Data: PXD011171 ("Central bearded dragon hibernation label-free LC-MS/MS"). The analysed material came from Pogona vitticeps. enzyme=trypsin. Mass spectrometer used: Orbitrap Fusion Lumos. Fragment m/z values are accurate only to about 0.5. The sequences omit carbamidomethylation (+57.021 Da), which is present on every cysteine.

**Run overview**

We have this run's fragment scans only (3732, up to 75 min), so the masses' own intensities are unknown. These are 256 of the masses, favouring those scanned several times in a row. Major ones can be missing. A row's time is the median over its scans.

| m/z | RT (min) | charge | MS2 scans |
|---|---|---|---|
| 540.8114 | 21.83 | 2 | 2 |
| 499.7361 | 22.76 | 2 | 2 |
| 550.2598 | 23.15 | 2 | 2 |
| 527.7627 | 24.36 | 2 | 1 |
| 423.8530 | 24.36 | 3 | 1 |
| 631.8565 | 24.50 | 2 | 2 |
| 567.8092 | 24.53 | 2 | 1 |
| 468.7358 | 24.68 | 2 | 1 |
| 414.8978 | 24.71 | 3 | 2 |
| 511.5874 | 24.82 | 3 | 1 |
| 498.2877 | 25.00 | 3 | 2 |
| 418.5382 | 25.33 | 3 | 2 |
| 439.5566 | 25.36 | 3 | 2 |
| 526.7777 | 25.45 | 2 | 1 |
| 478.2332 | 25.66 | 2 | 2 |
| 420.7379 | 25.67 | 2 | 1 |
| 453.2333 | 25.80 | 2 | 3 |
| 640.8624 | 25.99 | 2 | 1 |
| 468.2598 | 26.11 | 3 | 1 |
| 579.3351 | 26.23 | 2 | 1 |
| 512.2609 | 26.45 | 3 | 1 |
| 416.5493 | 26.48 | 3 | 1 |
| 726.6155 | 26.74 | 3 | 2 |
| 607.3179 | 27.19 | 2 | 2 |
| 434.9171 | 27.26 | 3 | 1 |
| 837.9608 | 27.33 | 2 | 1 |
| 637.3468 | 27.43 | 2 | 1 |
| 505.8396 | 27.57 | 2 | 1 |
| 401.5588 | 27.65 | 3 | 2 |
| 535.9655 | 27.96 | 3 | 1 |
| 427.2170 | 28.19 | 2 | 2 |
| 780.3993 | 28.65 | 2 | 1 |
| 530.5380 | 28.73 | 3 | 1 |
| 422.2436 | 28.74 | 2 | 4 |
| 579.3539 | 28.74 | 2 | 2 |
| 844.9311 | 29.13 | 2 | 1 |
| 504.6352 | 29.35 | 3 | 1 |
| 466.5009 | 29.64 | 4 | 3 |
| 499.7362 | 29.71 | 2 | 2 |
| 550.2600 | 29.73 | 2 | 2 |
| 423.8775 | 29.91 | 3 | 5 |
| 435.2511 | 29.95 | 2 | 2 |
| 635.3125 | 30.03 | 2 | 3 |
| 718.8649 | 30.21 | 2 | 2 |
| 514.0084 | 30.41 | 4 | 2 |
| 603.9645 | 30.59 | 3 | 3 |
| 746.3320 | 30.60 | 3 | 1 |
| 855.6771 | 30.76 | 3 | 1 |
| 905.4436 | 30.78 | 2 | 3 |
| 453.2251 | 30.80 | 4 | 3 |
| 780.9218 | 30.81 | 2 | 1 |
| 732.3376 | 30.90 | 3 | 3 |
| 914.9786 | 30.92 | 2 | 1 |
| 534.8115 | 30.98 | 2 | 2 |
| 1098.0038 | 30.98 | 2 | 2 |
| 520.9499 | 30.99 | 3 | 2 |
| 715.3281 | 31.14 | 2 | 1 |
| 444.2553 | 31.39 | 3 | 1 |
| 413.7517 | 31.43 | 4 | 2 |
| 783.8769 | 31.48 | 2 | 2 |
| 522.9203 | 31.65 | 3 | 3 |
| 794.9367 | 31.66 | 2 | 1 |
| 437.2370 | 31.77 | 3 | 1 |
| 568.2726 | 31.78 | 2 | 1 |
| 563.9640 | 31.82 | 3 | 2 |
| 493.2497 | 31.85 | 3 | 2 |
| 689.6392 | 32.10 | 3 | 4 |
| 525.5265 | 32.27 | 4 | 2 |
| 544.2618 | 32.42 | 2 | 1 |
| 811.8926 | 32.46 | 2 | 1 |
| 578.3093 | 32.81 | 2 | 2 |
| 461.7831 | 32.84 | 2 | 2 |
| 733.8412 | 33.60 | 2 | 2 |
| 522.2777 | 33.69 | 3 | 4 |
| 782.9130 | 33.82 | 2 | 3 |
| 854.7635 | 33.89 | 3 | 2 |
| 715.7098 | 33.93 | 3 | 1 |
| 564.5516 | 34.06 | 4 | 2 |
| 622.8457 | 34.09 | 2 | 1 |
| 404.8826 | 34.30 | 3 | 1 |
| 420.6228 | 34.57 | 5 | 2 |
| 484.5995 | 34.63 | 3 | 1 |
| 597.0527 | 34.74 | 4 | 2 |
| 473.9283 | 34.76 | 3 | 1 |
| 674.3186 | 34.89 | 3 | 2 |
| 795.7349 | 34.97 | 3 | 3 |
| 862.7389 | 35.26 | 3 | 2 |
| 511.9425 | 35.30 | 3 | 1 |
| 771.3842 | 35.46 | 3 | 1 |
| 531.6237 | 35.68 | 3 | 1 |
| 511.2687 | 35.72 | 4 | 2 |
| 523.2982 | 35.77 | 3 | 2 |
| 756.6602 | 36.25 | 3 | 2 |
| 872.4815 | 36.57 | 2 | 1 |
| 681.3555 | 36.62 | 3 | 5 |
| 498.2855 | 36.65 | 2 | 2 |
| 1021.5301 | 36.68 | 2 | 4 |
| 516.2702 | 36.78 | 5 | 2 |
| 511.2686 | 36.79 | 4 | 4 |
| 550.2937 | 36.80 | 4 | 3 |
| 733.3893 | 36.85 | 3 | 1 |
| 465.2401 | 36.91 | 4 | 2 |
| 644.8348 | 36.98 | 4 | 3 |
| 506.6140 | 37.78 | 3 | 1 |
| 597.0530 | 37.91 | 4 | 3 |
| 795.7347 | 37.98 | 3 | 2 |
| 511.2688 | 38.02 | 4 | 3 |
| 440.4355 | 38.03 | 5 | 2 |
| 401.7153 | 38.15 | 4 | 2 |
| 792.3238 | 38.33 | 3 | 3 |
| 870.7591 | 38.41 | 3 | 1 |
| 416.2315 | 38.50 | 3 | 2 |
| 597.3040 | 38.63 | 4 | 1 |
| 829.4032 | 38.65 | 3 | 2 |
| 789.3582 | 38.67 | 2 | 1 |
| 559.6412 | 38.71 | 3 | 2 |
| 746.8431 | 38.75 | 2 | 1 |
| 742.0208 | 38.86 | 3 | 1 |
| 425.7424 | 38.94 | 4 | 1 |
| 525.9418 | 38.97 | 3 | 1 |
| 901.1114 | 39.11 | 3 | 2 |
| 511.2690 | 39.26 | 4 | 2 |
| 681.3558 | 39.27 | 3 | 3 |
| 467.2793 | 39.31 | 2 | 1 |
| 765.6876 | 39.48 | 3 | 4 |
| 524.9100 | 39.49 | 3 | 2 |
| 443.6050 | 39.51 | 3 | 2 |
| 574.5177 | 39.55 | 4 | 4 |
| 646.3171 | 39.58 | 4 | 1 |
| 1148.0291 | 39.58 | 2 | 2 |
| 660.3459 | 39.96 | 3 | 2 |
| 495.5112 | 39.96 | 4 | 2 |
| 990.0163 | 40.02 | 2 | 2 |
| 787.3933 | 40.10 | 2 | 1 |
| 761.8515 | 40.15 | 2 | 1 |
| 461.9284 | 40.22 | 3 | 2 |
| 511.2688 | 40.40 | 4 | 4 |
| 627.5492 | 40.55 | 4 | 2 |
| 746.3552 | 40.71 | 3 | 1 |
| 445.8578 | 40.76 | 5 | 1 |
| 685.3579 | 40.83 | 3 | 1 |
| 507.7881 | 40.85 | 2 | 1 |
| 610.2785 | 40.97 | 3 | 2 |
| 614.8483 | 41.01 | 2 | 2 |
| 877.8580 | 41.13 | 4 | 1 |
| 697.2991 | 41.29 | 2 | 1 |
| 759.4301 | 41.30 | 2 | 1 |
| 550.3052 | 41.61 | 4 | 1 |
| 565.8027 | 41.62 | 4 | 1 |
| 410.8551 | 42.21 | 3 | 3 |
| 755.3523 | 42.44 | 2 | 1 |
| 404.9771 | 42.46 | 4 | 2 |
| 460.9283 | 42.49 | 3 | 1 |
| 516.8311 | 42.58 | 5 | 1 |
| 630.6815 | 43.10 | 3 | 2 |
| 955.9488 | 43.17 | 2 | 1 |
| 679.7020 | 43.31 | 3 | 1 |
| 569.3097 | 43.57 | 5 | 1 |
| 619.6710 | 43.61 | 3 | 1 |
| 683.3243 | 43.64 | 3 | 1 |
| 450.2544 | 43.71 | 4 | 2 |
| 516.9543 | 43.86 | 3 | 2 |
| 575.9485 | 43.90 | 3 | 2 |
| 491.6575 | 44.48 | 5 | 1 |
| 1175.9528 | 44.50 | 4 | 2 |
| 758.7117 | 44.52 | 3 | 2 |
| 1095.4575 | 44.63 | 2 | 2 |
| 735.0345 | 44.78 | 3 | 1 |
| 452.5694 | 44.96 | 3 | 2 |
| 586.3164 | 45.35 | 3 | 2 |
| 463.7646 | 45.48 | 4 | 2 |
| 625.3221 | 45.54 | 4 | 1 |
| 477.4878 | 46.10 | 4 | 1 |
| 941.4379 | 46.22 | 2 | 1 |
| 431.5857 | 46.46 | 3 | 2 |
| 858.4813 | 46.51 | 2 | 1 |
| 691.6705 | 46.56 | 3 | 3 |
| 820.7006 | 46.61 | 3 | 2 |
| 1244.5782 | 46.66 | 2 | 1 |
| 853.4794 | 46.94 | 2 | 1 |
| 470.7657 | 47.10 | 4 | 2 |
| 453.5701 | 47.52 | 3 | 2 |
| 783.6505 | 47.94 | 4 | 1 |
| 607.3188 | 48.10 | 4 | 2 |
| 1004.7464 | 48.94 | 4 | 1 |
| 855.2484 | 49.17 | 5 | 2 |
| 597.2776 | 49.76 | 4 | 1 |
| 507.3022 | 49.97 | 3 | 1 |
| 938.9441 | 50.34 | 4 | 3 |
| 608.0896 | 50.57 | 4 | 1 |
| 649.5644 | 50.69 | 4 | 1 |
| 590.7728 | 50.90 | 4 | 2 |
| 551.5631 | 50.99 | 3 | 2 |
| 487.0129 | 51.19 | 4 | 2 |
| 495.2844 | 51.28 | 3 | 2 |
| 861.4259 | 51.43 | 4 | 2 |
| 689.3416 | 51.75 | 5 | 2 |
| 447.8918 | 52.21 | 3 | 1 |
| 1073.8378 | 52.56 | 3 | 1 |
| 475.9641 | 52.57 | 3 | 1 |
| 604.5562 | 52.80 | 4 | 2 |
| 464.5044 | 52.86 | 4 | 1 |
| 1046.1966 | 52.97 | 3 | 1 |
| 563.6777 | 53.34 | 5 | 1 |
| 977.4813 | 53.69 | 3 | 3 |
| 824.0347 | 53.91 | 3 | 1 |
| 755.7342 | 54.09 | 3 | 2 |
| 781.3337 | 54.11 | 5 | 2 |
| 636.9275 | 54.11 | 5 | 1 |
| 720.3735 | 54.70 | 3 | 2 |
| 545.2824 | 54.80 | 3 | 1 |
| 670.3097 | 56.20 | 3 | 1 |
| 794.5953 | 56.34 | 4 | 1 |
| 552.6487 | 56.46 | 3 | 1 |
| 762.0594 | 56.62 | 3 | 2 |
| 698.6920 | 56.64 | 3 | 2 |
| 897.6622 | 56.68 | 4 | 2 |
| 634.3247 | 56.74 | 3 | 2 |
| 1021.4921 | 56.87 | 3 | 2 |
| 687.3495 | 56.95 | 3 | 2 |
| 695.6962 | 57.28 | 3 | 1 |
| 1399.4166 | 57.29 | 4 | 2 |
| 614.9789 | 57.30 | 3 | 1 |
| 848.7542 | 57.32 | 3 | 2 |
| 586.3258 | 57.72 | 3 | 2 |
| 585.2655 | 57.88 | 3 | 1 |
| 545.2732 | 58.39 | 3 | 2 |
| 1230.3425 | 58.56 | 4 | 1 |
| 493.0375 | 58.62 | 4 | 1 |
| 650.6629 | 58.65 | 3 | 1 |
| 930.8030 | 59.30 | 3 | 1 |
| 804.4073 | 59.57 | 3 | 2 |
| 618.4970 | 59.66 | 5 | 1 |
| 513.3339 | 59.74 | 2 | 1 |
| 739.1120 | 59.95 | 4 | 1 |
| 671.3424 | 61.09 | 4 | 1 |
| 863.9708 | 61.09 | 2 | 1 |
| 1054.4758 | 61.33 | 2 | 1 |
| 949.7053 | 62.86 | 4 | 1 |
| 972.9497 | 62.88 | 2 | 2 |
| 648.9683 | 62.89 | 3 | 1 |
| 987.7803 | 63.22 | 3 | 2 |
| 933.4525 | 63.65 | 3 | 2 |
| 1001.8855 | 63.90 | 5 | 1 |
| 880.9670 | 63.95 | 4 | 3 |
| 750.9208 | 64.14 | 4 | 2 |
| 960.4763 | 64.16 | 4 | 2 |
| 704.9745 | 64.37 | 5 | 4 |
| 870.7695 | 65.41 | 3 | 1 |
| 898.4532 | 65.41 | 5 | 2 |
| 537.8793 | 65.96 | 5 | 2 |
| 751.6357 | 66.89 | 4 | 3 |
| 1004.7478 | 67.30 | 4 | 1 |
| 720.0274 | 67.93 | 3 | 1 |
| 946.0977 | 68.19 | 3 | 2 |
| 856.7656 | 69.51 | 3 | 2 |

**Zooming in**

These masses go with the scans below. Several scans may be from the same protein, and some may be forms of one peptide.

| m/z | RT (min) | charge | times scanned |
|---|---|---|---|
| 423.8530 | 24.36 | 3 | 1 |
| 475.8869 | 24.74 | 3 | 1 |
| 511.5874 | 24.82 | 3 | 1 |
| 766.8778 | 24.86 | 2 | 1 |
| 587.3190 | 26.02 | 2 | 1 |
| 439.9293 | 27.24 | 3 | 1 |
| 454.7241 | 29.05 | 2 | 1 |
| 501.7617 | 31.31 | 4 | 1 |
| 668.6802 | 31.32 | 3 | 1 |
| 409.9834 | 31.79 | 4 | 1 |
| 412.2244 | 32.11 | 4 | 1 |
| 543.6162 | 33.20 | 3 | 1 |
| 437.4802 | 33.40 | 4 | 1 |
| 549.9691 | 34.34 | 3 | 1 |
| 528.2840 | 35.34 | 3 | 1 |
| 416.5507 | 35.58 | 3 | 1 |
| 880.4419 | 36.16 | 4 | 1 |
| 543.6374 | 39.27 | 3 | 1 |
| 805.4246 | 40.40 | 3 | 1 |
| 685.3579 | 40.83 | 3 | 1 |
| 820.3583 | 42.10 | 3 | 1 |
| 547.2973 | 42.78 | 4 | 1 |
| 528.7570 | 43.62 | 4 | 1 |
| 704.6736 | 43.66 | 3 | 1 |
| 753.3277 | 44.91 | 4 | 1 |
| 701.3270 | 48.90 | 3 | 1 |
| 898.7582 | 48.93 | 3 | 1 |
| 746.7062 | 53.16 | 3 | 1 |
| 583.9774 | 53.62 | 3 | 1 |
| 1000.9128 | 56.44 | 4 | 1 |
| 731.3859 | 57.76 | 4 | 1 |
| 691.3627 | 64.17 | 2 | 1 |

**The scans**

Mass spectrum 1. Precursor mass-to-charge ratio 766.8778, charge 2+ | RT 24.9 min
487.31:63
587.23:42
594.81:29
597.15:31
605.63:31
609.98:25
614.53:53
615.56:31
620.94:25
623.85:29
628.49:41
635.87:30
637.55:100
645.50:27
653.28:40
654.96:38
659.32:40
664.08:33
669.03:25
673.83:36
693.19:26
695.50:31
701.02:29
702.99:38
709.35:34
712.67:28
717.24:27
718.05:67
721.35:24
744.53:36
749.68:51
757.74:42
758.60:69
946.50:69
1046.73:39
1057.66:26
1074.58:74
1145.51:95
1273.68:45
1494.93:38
Peak annotations: 487.31 [y4], 744.53 [y6], 946.50 [y8], 1074.58 [y9], 1145.51 [y10], 1273.68 [y11], 637.55 [y11²⁺], 717.24 [y12²⁺], 587.23 [b5], 1046.73 [b9], 1057.66 [y9-NH3], 757.74 [p-H2O²⁺]
Candidate: VCKAQSDEKPQSR
How sure: 0.99
Protein: TP53-binding protein 1 isoform X1 (TP53BP1, A0ABM5EWY4)

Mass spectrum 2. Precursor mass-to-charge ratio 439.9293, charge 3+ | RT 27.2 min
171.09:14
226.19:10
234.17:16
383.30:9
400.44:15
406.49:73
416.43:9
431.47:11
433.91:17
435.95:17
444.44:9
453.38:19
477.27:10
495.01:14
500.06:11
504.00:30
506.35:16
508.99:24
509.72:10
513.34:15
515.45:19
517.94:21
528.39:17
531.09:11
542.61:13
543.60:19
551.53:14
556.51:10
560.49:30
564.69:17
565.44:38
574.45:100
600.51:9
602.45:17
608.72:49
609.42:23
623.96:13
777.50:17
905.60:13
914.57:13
Peak annotations: 431.47 [y4], 416.43 [y8²⁺], 531.09 [y10²⁺], 574.45 [y11²⁺], 171.09 [b2], 600.51 [b6], 444.44 [b9²⁺], 565.44 [y11-H2O²⁺]
Candidate: GLSKTLSLSGNLK
How sure: 0.99
Protein: Centrosome-associated protein ALMS1 isoform X1 (ALMS1, A0A6J0UVI9)

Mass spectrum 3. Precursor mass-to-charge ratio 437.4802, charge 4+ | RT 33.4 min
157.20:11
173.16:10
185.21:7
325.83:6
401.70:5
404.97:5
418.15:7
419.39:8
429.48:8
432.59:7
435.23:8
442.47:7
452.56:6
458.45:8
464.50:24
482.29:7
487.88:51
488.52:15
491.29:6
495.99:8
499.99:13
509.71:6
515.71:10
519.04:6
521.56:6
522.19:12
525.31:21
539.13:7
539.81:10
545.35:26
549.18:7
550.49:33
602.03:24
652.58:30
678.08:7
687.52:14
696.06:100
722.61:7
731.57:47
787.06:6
Peak annotations: 487.88 [y8²⁺], 602.03 [y10²⁺], 652.58 [y11²⁺], 185.21 [b2], 787.06 [b15²⁺], 539.81 [b11-H2O²⁺], 157.20 [y1-H2O or a2], 545.35 [b6 or y9²⁺]
Candidate: SPSTATLNLPNIEAYR
How sure: 0.25
Other possibilities: something else 0.75
Protein: Nuclear factor of activated T-cells, cytoplasmic 1 isoform X1 (NFATC1, A0A6J0SUC9), if the peptide is right

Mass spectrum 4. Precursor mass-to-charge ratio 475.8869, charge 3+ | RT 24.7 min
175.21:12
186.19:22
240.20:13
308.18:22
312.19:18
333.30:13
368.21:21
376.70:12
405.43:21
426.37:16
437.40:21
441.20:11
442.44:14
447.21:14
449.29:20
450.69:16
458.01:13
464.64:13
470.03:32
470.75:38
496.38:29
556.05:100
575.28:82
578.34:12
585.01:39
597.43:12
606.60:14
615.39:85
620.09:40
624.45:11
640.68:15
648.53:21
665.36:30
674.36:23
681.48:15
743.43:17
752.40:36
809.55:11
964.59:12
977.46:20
Peak annotations: 175.21 [y1], 312.19 [y2], 449.29 [y3], 578.34 [y4], 665.36 [y5], 333.30 [y5²⁺], 752.40 [y6], 376.70 [y6²⁺], 426.37 [y7²⁺], 575.28 [b5], 674.36 [b6], 977.46 [b9], 470.03 [p-H2O³⁺]
Candidate: RSESDVSSEHHR
How sure: 0.99
Protein: Serine/threonine-protein kinase BRSK1 (BRSK1, A0A6J0TJ53)

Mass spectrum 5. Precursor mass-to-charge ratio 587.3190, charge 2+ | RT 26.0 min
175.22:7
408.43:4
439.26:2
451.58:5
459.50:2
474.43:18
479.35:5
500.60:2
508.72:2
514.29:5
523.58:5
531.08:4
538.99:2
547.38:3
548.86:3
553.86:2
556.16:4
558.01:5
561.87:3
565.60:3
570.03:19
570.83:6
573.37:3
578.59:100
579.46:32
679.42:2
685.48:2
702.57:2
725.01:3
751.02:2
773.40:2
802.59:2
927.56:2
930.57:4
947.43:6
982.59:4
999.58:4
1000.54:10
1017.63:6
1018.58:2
Peak annotations: none made
Candidate: no reliable match

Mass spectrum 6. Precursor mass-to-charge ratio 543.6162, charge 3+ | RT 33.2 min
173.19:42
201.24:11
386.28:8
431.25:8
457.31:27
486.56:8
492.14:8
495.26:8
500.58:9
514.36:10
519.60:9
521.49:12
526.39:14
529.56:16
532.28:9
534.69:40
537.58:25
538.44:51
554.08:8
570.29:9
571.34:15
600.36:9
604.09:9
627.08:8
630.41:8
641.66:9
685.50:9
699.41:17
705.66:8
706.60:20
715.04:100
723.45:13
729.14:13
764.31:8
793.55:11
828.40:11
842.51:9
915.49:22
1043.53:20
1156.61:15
Peak annotations: 457.31 [y4], 571.34 [y5], 699.41 [y6], 828.40 [y7], 915.49 [y8], 1043.53 [y9], 1156.61 [y10], 715.04 [y13²⁺], 764.31 [y14²⁺], 201.24 [b2], 173.19 [a2]
Candidate: TVGSKLQSEQNPGQR
How sure: 0.99
Protein: Proline-rich protein 36 isoform X1 (PRR36, A0ABM5FLY8)

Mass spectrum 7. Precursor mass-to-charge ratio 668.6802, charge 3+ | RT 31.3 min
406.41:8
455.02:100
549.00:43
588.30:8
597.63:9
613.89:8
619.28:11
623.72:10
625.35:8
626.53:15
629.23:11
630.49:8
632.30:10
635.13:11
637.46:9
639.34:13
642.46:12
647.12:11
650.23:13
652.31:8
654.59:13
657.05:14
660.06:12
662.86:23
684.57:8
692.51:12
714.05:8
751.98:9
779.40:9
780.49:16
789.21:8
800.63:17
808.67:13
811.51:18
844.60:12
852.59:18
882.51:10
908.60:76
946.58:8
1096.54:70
Peak annotations: 811.51 [y7], 406.41 [y7²⁺], 908.60 [y8], 455.02 [y8²⁺], 630.49 [y11²⁺], 751.98 [y13²⁺], 800.63 [y14²⁺], 635.13 [y17³⁺], 882.51 [b8], 1096.54 [b10], 549.00 [b10²⁺], 597.63 [b11²⁺], 588.30 [b11-H2O²⁺], 662.86 [p-H2O³⁺]
Candidate: TSESPSRHVDPPVQRSPK
How sure: 0.90
Protein: Septin-9 isoform X1 (SEPTIN9, A0A6J0T3T9)

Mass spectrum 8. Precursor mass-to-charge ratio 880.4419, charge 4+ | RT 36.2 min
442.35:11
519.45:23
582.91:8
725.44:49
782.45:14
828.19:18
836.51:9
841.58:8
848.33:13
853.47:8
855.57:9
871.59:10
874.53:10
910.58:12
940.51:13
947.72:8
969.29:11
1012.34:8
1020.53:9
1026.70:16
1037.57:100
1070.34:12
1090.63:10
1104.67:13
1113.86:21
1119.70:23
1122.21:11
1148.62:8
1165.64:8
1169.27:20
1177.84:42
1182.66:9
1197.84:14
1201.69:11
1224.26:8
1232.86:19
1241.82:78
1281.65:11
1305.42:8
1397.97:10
Peak annotations: 442.35 [y4], 725.44 [y7], 853.47 [y8], 940.51 [y9], 1037.57 [y10], 519.45 [y10²⁺], 1165.64 [y11], 1119.70 [y21²⁺], 1169.27 [y22²⁺], 1197.84 [y23²⁺], 1305.42 [y25²⁺], 782.45 [b8], 910.58 [b9], 1182.66 [b12], 969.29 [b19²⁺], 1026.70 [b20²⁺], 1070.34 [b21²⁺], 1113.86 [b22²⁺], 1177.84 [b23²⁺], 1241.82 [b24²⁺], 1397.97 [b27²⁺], 836.51 [y8-NH3], 1148.62 [y11-NH3], 582.91 [b12-H2O²⁺], 1104.67 [b22-H2O²⁺], 828.19 [b24³⁺ or y24³⁺], 841.58 [b17²⁺ or y16²⁺], 1012.34 [y19²⁺ or y29³⁺], 1020.53 [y10-NH3 or b10-H2O], 1232.86 [b24-H2O²⁺ or y24-NH3²⁺]
Candidate: TGPTKPTVQQSGVSQQGRVDSSQQPSQPGEPTPK
How sure: 0.99
Protein: Protein piccolo isoform X3 (PCLO, A0ABM5GGW9)

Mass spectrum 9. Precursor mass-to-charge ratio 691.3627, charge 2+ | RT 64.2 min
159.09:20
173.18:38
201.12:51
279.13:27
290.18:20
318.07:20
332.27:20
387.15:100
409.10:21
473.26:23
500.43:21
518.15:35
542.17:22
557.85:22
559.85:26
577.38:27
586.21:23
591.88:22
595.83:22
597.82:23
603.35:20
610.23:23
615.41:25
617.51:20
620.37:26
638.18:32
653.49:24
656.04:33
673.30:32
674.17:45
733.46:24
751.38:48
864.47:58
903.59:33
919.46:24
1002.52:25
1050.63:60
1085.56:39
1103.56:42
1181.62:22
Peak annotations: 279.13 [y2], 751.38 [y6], 864.47 [y7], 1050.63 [y8], 1181.62 [y9], 201.12 [b2], 332.27 [b3], 518.15 [b4], 1002.52 [b8], 1103.56 [b9], 620.37 [y5-NH3], 733.46 [y6-H2O], 1085.56 [b9-H2O], 173.18 [a2], 603.35 [a5], 159.09 [imm(W)]
Candidate: SLMWINKETFL
How sure: 0.99
Protein: CB1 cannabinoid receptor-interacting protein 1 (CNRIP1, A0A6J0VJ13)

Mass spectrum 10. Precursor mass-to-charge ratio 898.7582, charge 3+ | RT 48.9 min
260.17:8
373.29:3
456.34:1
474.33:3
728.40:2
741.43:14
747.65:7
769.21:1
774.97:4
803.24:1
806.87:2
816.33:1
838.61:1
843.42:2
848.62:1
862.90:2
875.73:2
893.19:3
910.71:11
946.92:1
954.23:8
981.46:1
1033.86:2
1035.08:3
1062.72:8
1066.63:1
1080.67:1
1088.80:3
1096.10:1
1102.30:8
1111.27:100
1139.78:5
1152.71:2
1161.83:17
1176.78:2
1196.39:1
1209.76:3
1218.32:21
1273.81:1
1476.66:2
Peak annotations: 747.65 [y14²⁺], 910.71 [y17²⁺], 954.23 [y18²⁺], 1062.72 [y20²⁺], 1111.27 [y21²⁺], 741.43 [y21³⁺], 1161.83 [y22²⁺], 774.97 [y22³⁺], 1218.32 [y23²⁺], 260.17 [b2], 373.29 [b3], 474.33 [b4], 1476.66 [y14-NH3], 1102.30 [y21-H2O²⁺], 1152.71 [y22-H2O²⁺], 893.19 [p-H2O³⁺]
Candidate: MQLTPGCSPTQPSPESFSASATRTR
How sure: 0.90
Protein: Protein piccolo isoform X3 (PCLO, A0ABM5GGW9)

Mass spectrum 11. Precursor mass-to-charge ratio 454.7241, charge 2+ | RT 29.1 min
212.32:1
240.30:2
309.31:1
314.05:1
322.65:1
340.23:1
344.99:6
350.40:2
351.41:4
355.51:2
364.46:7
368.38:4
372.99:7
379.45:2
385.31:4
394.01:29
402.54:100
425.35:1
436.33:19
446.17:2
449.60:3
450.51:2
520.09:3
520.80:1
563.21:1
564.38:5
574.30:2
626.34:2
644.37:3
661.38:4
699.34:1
Peak annotations: none made
Candidate: unidentified

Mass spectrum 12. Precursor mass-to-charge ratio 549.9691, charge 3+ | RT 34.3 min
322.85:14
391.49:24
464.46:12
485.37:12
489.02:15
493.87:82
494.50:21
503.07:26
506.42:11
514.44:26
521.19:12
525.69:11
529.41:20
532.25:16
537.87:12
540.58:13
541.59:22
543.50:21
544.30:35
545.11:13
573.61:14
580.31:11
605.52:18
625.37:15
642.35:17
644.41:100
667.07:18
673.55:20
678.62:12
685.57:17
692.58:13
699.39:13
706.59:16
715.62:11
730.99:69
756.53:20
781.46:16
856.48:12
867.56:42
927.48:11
Peak annotations: 644.41 [y6], 322.85 [y6²⁺], 781.46 [y7], 391.49 [y7²⁺], 532.25 [y10²⁺], 642.35 [b6], 867.56 [b8], 503.07 [b9²⁺], 529.41 [y5-H2O], 625.37 [b6-NH3], 493.87 [b9-H2O²⁺], 544.30 [p-H2O³⁺]
Candidate: RVELSGPKHPEGVSR
How sure: 0.90
Protein: Septin-9 isoform X1 (SEPTIN9, A0A6J0T3T9)

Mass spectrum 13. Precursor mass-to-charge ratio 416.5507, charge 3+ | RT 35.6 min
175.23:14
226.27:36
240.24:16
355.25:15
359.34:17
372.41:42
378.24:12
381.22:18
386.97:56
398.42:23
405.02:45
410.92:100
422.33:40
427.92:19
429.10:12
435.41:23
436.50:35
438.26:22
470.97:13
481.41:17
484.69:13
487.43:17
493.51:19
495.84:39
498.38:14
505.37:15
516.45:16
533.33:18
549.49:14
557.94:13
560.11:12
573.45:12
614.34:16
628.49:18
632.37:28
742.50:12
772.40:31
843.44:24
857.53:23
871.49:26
Peak annotations: 175.23 [y1], 359.34 [y3], 487.43 [y4], 632.37 [b5], 381.22 [b6²⁺], 871.49 [b7-H2O], 372.41 [b6-H2O²⁺ or y6²⁺], 436.50 [b7-H2O²⁺ or y7²⁺], 410.92 [p-H2O³⁺]
Candidate: FEVQKEQPSR
How sure: 0.95
Protein: Protein FAM227B isoform X1 (FAM227B, A0A6J0TDX2)

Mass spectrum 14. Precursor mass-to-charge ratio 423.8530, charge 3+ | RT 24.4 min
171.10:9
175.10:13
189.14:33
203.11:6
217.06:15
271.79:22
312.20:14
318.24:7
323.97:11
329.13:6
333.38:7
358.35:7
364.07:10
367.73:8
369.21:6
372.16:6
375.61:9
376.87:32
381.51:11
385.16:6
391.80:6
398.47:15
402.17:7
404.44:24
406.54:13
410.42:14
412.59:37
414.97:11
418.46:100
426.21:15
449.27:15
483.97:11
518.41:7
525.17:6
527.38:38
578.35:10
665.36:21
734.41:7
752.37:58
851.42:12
Against scan 4, this peptide measures about 156.10 Da lighter. Shared peaks include scan 4's y2, y3, y4, y5, y5²⁺, y6, y6²⁺ and y7²⁺.
Peak annotations: 175.10 [y1], 312.20 [y2], 449.27 [y3], 578.35 [y4], 665.36 [y5], 333.38 [y5²⁺], 752.37 [y6], 376.87 [y6²⁺], 851.42 [y7], 426.21 [y7²⁺], 483.97 [y8²⁺], 527.38 [y9²⁺], 217.06 [b2], 734.41 [y6-H2O], 367.73 [y6-H2O²⁺], 189.14 [a2]
Candidate: SESDVSSEHHR
How sure: 0.99
Protein: Serine/threonine-protein kinase BRSK1 (BRSK1, A0A6J0TJ53)

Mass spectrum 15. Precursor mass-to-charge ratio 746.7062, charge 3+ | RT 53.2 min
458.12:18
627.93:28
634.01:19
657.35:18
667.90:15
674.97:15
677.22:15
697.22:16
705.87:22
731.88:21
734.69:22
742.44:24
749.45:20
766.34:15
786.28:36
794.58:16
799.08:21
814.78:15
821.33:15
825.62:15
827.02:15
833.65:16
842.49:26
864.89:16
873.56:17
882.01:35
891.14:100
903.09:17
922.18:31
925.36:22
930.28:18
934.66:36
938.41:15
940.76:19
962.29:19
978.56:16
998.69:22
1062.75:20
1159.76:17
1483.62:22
Peak annotations: 1483.62 [y13], 742.44 [y13²⁺], 799.08 [y14²⁺], 842.49 [y15²⁺], 934.66 [y17²⁺], 1062.75 [y20²⁺], 925.36 [y17-H2O²⁺], 458.12 [y3 or b5], 882.01 [b18-H2O²⁺ or y16-H2O²⁺], 891.14 [y16²⁺ or b18²⁺]
Candidate: LGAESPSIASTSSTEKSFPWR
How sure: 0.90
Protein: Plakophilin-4 isoform X1 (PKP4, A0ABM5F0C0)

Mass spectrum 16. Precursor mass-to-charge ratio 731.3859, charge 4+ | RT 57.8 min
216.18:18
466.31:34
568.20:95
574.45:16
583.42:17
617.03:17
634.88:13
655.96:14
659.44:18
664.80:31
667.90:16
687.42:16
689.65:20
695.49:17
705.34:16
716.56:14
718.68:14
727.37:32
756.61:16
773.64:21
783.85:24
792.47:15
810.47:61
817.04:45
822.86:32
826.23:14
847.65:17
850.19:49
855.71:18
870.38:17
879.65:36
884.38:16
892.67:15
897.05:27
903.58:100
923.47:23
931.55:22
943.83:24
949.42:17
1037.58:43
Peak annotations: none made
Candidate: unidentified

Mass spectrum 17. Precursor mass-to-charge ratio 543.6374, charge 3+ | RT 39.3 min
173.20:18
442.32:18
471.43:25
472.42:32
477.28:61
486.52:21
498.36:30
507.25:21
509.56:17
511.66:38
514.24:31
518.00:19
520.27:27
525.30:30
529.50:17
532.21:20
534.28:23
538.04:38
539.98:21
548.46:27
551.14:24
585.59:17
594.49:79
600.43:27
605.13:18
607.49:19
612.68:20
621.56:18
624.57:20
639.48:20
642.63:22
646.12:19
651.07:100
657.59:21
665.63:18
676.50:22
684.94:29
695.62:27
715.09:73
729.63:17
Peak annotations: 472.42 [y4], 600.43 [y5], 729.63 [y6], 551.14 [y9²⁺], 594.49 [y10²⁺], 651.07 [y11²⁺], 715.09 [y12²⁺], 477.28 [y12³⁺], 520.27 [y13³⁺], 442.32 [b4], 529.50 [b5], 657.59 [b6], 639.48 [b6-H2O], 173.20 [a2], 538.04 [p-H2O³⁺]
Candidate: AEKLSQENEKLLAR
How sure: 0.99
Protein: Cytospin-B isoform X1 (SPECC1, A0ABM5ENK7)

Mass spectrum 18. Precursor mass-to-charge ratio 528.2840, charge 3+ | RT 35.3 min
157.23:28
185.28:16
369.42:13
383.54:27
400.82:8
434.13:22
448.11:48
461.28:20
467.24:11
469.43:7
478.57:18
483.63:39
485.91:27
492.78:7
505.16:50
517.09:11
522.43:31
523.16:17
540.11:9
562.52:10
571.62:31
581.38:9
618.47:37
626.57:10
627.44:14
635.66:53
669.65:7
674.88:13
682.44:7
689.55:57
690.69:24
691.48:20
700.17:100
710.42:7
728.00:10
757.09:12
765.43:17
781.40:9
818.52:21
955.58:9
Peak annotations: 434.13 [y3], 505.16 [y4], 618.47 [y5], 689.55 [y6], 818.52 [y7], 955.58 [y8], 478.57 [y8²⁺], 571.62 [y10²⁺], 635.66 [y11²⁺], 700.17 [y12²⁺], 467.24 [y12³⁺], 185.28 [b2], 765.43 [b7], 383.54 [b7²⁺], 448.11 [b8²⁺], 483.63 [b9²⁺], 540.11 [b10²⁺], 400.82 [y7-H2O²⁺], 469.43 [y8-H2O²⁺], 562.52 [y10-H2O²⁺], 626.57 [y11-H2O²⁺], 157.23 [a2], 522.43 [p-H2O³⁺], 690.69 [y6 M+1]
Candidate: ALEKADHEALAMRK
How sure: 0.99
Protein: Endoplasmic reticulum transmembrane protein (BCAP31, A0A6J0TJQ0)

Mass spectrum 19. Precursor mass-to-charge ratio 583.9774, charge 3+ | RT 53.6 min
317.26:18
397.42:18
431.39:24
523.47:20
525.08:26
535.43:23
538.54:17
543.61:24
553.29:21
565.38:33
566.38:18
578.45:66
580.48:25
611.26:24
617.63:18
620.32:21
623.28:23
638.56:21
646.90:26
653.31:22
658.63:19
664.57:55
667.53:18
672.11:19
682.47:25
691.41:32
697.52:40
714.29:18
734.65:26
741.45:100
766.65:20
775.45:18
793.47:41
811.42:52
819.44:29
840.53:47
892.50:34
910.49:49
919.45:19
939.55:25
Peak annotations: 317.26 [y3], 431.39 [y4], 578.45 [y5], 741.45 [y6], 840.53 [y7], 939.55 [y8], 682.47 [b6], 811.42 [b7], 910.49 [b8], 793.47 [b7-H2O], 397.42 [b7-H2O²⁺], 892.50 [b8-H2O]
Candidate: EKNPNVEVVYFNKGL
How sure: 0.99
Protein: Sidoreflexin (SFXN3, A0ABM5G269)

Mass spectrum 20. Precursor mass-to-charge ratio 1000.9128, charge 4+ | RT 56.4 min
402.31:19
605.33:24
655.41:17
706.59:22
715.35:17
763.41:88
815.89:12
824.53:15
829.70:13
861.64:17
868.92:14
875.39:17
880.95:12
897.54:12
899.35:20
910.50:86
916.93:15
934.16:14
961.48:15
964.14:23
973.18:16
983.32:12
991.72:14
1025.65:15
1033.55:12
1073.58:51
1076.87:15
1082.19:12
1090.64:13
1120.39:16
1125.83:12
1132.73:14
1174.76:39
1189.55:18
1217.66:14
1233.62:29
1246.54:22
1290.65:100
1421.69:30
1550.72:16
Peak annotations: 605.33 [y5], 763.41 [y7], 910.50 [y8], 1073.58 [y9], 1233.62 [y10], 1290.65 [y11], 1421.69 [y12], 1550.72 [y13], 868.92 [y15²⁺], 402.31 [b3], 824.53 [b15²⁺], 973.18 [b18²⁺], 964.14 [b18-H2O²⁺]
Candidate: QCIPCGPGNKGNCFGPSICCGEEMGCYFGTSETLR
How sure: 0.90
Protein: Vasotocin-neurophysin VT-like isoform X2 (LOC110091671, A0A6J0VH49)

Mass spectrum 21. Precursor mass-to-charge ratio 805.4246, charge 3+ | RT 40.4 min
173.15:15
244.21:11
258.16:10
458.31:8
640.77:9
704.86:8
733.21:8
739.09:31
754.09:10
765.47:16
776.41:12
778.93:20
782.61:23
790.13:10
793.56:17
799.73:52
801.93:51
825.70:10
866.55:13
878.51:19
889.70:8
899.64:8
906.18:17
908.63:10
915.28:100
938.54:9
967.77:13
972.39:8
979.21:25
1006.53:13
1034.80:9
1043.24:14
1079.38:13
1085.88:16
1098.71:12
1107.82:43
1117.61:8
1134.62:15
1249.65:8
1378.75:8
Peak annotations: 244.21 [y2], 765.47 [y7], 878.51 [y8], 1006.53 [y9], 1134.62 [y10], 1249.65 [y11], 1378.75 [y12], 754.09 [y13²⁺], 866.55 [y15²⁺], 915.28 [y16²⁺], 979.21 [y17²⁺], 1079.38 [y19²⁺], 1107.82 [y20²⁺], 739.09 [y20³⁺], 776.41 [y21³⁺], 258.16 [b3], 458.31 [b5], 908.63 [b9], 640.77 [b12²⁺], 704.86 [b13²⁺], 825.70 [b15²⁺], 1117.61 [y10-NH3], 906.18 [y16-H2O²⁺], 1034.80 [y18-H2O²⁺], 1098.71 [y20-H2O²⁺], 173.15 [a2], 799.73 [p-H2O³⁺]
Candidate: SLGAEKPPKKEDQQLEFTGSPK
How sure: 0.99
Protein: Stromal membrane-associated protein 1 isoform X1 (SMAP1, A0ABM5GEU1)

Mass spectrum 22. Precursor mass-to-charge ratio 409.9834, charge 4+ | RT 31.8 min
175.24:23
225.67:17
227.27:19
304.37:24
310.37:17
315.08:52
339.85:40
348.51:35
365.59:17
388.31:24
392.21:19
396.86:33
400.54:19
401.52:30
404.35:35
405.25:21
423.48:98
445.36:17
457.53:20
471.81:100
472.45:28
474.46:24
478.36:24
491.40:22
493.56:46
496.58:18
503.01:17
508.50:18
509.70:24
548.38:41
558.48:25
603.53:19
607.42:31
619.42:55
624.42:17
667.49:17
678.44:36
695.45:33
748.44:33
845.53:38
Peak annotations: 175.24 [y1], 404.35 [y3], 491.40 [y4], 548.38 [y5], 619.42 [y6], 310.37 [y6²⁺], 748.44 [y7], 845.53 [y8], 423.48 [y8²⁺], 471.81 [y9²⁺], 315.08 [y9³⁺], 624.42 [b5], 695.45 [b6], 348.51 [b6²⁺], 396.86 [b7²⁺], 445.36 [b8²⁺], 478.36 [b4-NH3], 607.42 [b5-NH3], 678.44 [b6-NH3], 667.49 [a6]
Candidate: KRPLEAPPEAGSTKR
How sure: 0.99
Protein: RNA-binding protein Nova-1 isoform X1 (NOVA1, A0A6J0T928)

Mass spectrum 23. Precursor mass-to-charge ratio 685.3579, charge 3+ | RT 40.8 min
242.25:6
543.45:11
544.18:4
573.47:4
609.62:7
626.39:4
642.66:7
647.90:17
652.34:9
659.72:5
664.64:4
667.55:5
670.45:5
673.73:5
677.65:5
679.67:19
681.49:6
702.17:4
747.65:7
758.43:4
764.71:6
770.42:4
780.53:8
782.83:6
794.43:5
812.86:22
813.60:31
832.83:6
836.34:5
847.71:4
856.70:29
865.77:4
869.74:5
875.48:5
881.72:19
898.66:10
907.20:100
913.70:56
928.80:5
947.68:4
Peak annotations: 573.47 [y4], 812.86 [y15²⁺], 907.20 [y17²⁺], 647.90 [y18³⁺], 242.25 [b2], 770.42 [b7], 670.45 [y5-H2O], 856.70 [y16²⁺ or y7], 679.67 [p-H2O³⁺]
Candidate: LKTSPNEGLSGNPADIERR
How sure: 0.90
Protein: Calcium-transporting ATPase (ATP2B1, A0A6J0S9S0)

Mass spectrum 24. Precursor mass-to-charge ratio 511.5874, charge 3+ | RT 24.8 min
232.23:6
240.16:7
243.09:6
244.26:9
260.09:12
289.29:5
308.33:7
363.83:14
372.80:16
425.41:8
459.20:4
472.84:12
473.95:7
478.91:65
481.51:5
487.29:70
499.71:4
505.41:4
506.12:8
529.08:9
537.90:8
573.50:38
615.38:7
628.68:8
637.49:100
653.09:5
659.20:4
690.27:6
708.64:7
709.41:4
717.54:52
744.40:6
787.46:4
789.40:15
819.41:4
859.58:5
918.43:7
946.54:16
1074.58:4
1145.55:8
Same neutral mass as scan 1, in a different charge state and at about the same time. Recurring here: scan 1's y4, y6, y8, y9, y10, y11²⁺ and y12²⁺.
Peak annotations: 487.29 [y4], 615.38 [y5], 308.33 [y5²⁺], 744.40 [y6], 372.80 [y6²⁺], 859.58 [y7], 946.54 [y8], 1074.58 [y9], 537.90 [y9²⁺], 1145.55 [y10], 573.50 [y10²⁺], 637.49 [y11²⁺], 425.41 [y11³⁺], 717.54 [y12²⁺], 478.91 [y12³⁺], 260.09 [b2], 459.20 [b4], 789.40 [b7], 918.43 [b8], 363.83 [y6-H2O²⁺], 232.23 [a2], 244.26 [y4²⁺ or y2-H2O], 628.68 [y11-H2O²⁺ or y11-NH3²⁺]
Candidate: VCKAQSDEKPQSR
How sure: 0.99
Protein: TP53-binding protein 1 isoform X1 (TP53BP1, A0ABM5EWY4)

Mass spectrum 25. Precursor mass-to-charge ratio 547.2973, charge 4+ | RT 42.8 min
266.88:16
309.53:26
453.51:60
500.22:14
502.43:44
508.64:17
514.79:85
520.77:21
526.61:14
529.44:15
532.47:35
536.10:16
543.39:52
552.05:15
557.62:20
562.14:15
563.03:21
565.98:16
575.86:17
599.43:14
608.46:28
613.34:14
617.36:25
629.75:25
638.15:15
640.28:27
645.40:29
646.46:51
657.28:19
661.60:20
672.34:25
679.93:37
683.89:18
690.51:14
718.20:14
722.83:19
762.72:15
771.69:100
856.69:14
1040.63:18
Peak annotations: 502.43 [y4], 617.36 [y5], 309.53 [y5²⁺], 552.05 [y9²⁺], 608.46 [y10²⁺], 672.34 [y11²⁺], 771.69 [y13²⁺], 514.79 [y13³⁺], 856.69 [y15²⁺], 646.46 [y17³⁺], 532.47 [b5], 266.88 [b5²⁺], 645.40 [b6]
Candidate: HISHGIPTKIISREDPETR
How sure: 0.99
Protein: IQ motif and SEC7 domain-containing protein 1 isoform X1 (IQSEC1, A0ABM5FK67)

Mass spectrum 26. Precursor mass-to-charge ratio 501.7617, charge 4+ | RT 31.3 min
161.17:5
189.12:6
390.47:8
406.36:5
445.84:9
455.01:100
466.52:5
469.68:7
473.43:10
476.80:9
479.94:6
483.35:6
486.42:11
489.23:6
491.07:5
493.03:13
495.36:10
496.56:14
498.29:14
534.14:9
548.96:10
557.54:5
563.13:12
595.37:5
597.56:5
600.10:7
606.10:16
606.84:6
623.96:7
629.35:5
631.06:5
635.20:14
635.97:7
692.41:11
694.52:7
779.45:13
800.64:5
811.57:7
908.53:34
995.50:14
Same neutral mass as scan 7, at another charge and at about the same time. Recurring here: scan 7's b10²⁺, y7, y7²⁺, y8, y8²⁺, y14²⁺ and y17³⁺.
Peak annotations: 811.57 [y7], 406.36 [y7²⁺], 908.53 [y8], 455.01 [y8²⁺], 800.64 [y14²⁺], 534.14 [y14³⁺], 563.13 [y15³⁺], 606.10 [y16³⁺], 635.20 [y17³⁺], 189.12 [b2], 548.96 [b10²⁺], 161.17 [a2]
Candidate: TSESPSRHVDPPVQRSPK
How sure: 0.90
Protein: Septin-9 isoform X1 (SEPTIN9, A0A6J0T3T9)

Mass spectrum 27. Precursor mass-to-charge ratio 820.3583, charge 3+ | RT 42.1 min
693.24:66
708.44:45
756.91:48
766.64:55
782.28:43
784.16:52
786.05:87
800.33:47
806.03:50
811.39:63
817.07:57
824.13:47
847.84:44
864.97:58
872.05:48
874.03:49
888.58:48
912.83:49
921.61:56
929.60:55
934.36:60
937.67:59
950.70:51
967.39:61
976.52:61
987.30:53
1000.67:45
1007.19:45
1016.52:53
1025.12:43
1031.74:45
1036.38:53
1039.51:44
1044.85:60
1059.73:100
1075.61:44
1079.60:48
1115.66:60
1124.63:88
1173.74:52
Peak annotations: 708.44 [y12²⁺], 874.03 [y15²⁺], 1059.73 [y19²⁺], 929.60 [b9], 1173.74 [y21²⁺ or b11]
Candidate: IVESGVQTDDEDSTDMGYADRR
How sure: 0.90
Protein: Protein piccolo isoform X3 (PCLO, A0ABM5GGW9)

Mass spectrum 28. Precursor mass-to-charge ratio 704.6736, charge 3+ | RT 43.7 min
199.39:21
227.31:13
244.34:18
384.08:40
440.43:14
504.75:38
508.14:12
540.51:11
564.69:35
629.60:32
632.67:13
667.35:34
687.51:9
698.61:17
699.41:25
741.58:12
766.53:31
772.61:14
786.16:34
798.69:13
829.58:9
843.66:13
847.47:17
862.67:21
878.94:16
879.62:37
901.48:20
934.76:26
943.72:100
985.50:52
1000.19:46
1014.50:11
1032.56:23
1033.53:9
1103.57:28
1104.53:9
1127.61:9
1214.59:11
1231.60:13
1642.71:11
Peak annotations: 244.34 [y2], 985.50 [y8], 786.16 [y13²⁺], 843.66 [y14²⁺], 878.94 [y15²⁺], 943.72 [y16²⁺], 629.60 [y16³⁺], 1000.19 [y17²⁺], 667.35 [y17³⁺], 227.31 [b2], 1127.61 [b10], 564.69 [b10²⁺], 934.76 [b16²⁺ or y16-H2O²⁺]
Candidate: ILEADKRGEDPYSCYAPK
How sure: 0.90
Protein: Cytochrome c oxidase subunit 5B, mitochondrial (COX5B, A0ABM5G0W0)

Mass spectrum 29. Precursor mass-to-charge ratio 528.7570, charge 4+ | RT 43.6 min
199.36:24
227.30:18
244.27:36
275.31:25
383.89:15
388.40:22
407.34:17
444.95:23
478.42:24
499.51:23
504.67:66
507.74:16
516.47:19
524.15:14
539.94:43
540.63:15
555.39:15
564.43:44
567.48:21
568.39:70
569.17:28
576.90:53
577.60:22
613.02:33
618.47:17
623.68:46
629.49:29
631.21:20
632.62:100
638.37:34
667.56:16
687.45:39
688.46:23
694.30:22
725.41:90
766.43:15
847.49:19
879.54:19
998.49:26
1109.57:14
The same neutral mass as scan 28, at another charge and at about the same time. The peaks in common include scan 28's b2, b10²⁺, y2 and y16³⁺.
Peak annotations: 244.27 [y2], 478.42 [y4], 638.37 [y5], 725.41 [y6], 444.95 [y7²⁺], 629.49 [y16³⁺], 227.30 [b2], 564.43 [b10²⁺], 613.02 [b11²⁺], 694.30 [b12²⁺], 1109.57 [b10-H2O], 555.39 [b10-H2O²⁺], 199.36 [a2], 623.68 [b16³⁺ or y16-H2O³⁺]
Candidate: ILEADKRGEDPYSCYAPK
How sure: 0.90
Protein: Cytochrome c oxidase subunit 5B, mitochondrial (COX5B, A0ABM5G0W0)

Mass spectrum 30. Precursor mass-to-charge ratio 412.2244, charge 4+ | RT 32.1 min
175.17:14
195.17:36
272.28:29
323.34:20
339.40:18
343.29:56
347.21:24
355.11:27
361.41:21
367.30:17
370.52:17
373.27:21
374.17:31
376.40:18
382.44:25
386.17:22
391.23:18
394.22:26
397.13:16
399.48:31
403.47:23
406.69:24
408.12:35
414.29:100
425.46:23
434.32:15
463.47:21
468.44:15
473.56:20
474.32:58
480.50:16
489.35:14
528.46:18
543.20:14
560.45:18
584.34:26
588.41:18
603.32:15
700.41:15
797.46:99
Peak annotations: 175.17 [y1], 272.28 [y2], 373.27 [y3], 474.32 [y4], 603.32 [y5], 700.41 [y6], 797.46 [y7], 399.48 [y7²⁺], 463.47 [y8²⁺], 560.45 [y10²⁺], 374.17 [y10³⁺], 343.29 [b3], 414.29 [b4], 584.34 [b6], 361.41 [b7²⁺], 425.46 [b8²⁺ or b12³⁺], 408.12 [p-H2O⁴⁺]
Candidate: RADALGHKPPETTPR
How sure: 0.99
Protein: Septin-9 isoform X1 (SEPTIN9, A0A6J0T3T9)

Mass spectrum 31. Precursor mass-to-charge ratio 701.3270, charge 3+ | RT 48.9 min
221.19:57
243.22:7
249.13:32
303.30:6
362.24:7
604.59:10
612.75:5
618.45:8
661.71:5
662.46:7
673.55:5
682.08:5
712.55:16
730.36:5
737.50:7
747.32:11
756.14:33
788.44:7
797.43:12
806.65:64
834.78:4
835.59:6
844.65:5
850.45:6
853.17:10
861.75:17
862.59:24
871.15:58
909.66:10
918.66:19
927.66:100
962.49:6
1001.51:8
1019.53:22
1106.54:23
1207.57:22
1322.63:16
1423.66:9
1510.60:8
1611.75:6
Peak annotations: 303.30 [y2], 618.45 [y4], 747.32 [y5], 962.49 [y7], 1019.53 [y8], 1106.54 [y9], 1207.57 [y10], 604.59 [y10²⁺], 1322.63 [y11], 1423.66 [y12], 712.55 [y12²⁺], 1510.60 [y13], 756.14 [y13²⁺], 1611.75 [y14], 806.65 [y14²⁺], 871.15 [y15²⁺], 927.66 [y16²⁺], 249.13 [b2], 362.24 [b3], 730.36 [y5-NH3], 797.43 [y14-H2O²⁺], 918.66 [y16-H2O²⁺], 221.19 [a2]
Candidate: TFLETSTDTSGTNEWEKR
How sure: 0.99
Protein: Band 4.1-like protein 3 isoform X1 (EPB41L3, A0A6J0TT08)

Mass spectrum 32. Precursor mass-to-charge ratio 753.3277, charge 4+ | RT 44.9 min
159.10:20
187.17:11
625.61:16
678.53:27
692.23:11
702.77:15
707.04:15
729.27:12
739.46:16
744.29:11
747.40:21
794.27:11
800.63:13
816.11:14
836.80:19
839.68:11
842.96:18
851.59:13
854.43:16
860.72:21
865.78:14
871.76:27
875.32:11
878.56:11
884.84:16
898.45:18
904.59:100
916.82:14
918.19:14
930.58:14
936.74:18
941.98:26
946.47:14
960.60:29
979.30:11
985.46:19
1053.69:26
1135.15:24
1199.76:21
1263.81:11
Peak annotations: 739.46 [y6], 854.43 [y7], 985.46 [y8], 747.40 [y12²⁺], 816.11 [y13²⁺], 851.59 [y14²⁺], 916.82 [y15²⁺], 960.60 [y16²⁺], 1053.69 [y17²⁺], 702.77 [y17³⁺], 1135.15 [y18²⁺], 1199.76 [y19²⁺], 1263.81 [y20²⁺], 187.17 [b2], 946.47 [b24³⁺], 159.10 [imm(W)]
Candidate: SVNPSQEYWSMAHKDHKMDTDTSCR
How sure: 0.99
Protein: IQ motif and SEC7 domain-containing protein 1 isoform X1 (IQSEC1, A0ABM5FK67)

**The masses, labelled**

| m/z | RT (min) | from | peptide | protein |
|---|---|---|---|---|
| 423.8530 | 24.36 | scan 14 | SESDVSSEHHR | BRSK1 |
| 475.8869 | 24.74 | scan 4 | RSESDVSSEHHR | BRSK1 |
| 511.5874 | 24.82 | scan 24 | VCKAQSDEKPQSR | TP53BP1 |
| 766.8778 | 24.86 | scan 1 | VCKAQSDEKPQSR | TP53BP1 |
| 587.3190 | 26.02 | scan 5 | unassigned | - |
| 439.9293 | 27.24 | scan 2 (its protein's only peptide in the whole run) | GLSKTLSLSGNLK | ALMS1 (rests on one peptide) |
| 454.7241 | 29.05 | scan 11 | unassigned | - |
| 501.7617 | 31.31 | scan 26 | TSESPSRHVDPPVQRSPK | SEPTIN9 |
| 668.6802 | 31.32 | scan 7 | TSESPSRHVDPPVQRSPK | SEPTIN9 |
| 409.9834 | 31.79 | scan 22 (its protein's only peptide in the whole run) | KRPLEAPPEAGSTKR | NOVA1 (rests on one peptide) |
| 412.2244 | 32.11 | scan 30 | RADALGHKPPETTPR | SEPTIN9 |
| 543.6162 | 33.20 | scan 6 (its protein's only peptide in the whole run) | TVGSKLQSEQNPGQR | PRR36 (rests on one peptide) |
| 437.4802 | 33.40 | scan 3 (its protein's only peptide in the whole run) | SPSTATLNLPNIEAYR (only a guess) | NFATC1, if the peptide is right (rests on one peptide) |
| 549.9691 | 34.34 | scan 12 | RVELSGPKHPEGVSR | SEPTIN9 |
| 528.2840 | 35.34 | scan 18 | ALEKADHEALAMRK | BCAP31 |
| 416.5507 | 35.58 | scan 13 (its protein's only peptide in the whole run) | FEVQKEQPSR | FAM227B (rests on one peptide) |
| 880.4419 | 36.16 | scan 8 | TGPTKPTVQQSGVSQQGRVDSSQQPSQPGEPTPK | PCLO |
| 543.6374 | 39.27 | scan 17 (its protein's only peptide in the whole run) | AEKLSQENEKLLAR | SPECC1 (rests on one peptide) |
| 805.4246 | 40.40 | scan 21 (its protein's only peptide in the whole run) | SLGAEKPPKKEDQQLEFTGSPK | SMAP1 (rests on one peptide) |
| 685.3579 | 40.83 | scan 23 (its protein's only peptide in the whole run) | LKTSPNEGLSGNPADIERR | ATP2B1 (rests on one peptide) |
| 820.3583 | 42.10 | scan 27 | IVESGVQTDDEDSTDMGYADRR | PCLO |
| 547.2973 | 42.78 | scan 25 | HISHGIPTKIISREDPETR | IQSEC1 |
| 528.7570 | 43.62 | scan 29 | ILEADKRGEDPYSCYAPK | COX5B |
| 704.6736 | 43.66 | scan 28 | ILEADKRGEDPYSCYAPK | COX5B |
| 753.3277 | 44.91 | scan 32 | SVNPSQEYWSMAHKDHKMDTDTSCR | IQSEC1 |
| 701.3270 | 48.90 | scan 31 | TFLETSTDTSGTNEWEKR | EPB41L3 |
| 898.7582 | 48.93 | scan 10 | MQLTPGCSPTQPSPESFSASATRTR | PCLO |
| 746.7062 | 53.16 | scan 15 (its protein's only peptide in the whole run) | LGAESPSIASTSSTEKSFPWR | PKP4 (rests on one peptide) |
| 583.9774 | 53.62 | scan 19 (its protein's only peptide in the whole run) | EKNPNVEVVYFNKGL | SFXN3 (rests on one peptide) |
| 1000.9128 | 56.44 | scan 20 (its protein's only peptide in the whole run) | QCIPCGPGNKGNCFGPSICCGEEMGCYFGTSETLR | Vasotocin-neurophysin VT-like isoform X2 (A0A6J0VH49) (rests on one peptide) |
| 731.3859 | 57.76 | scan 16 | unassigned | - |
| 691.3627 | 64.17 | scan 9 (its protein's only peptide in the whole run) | SLMWINKETFL | CNRIP1 (rests on one peptide) |

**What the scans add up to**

- Scans 4 and 14: 2 peptides of Serine/threonine-protein kinase BRSK1 (BRSK1, A0A6J0TJ53). These scans cover residues 678-689 of its 716 residues.
- Scans 7, 12, 26 and 30: 3 peptides of Septin-9 isoform X1 (SEPTIN9, A0A6J0T3T9). These scans cover residues 73-90, 95-109 and 136-150 of its 594 residues.
- Scans 8, 10 and 27: 3 peptides of Protein piccolo isoform X3 (PCLO, A0ABM5GGW9). These scans cover residues 420-453, 2172-2196 and 3527-3548 of its 5299 residues.
- Scans 25 and 32: 2 peptides of IQ motif and SEC7 domain-containing protein 1 isoform X1 (IQSEC1, A0ABM5FK67). These scans cover residues 478-502 and 562-580 of its 1284 residues.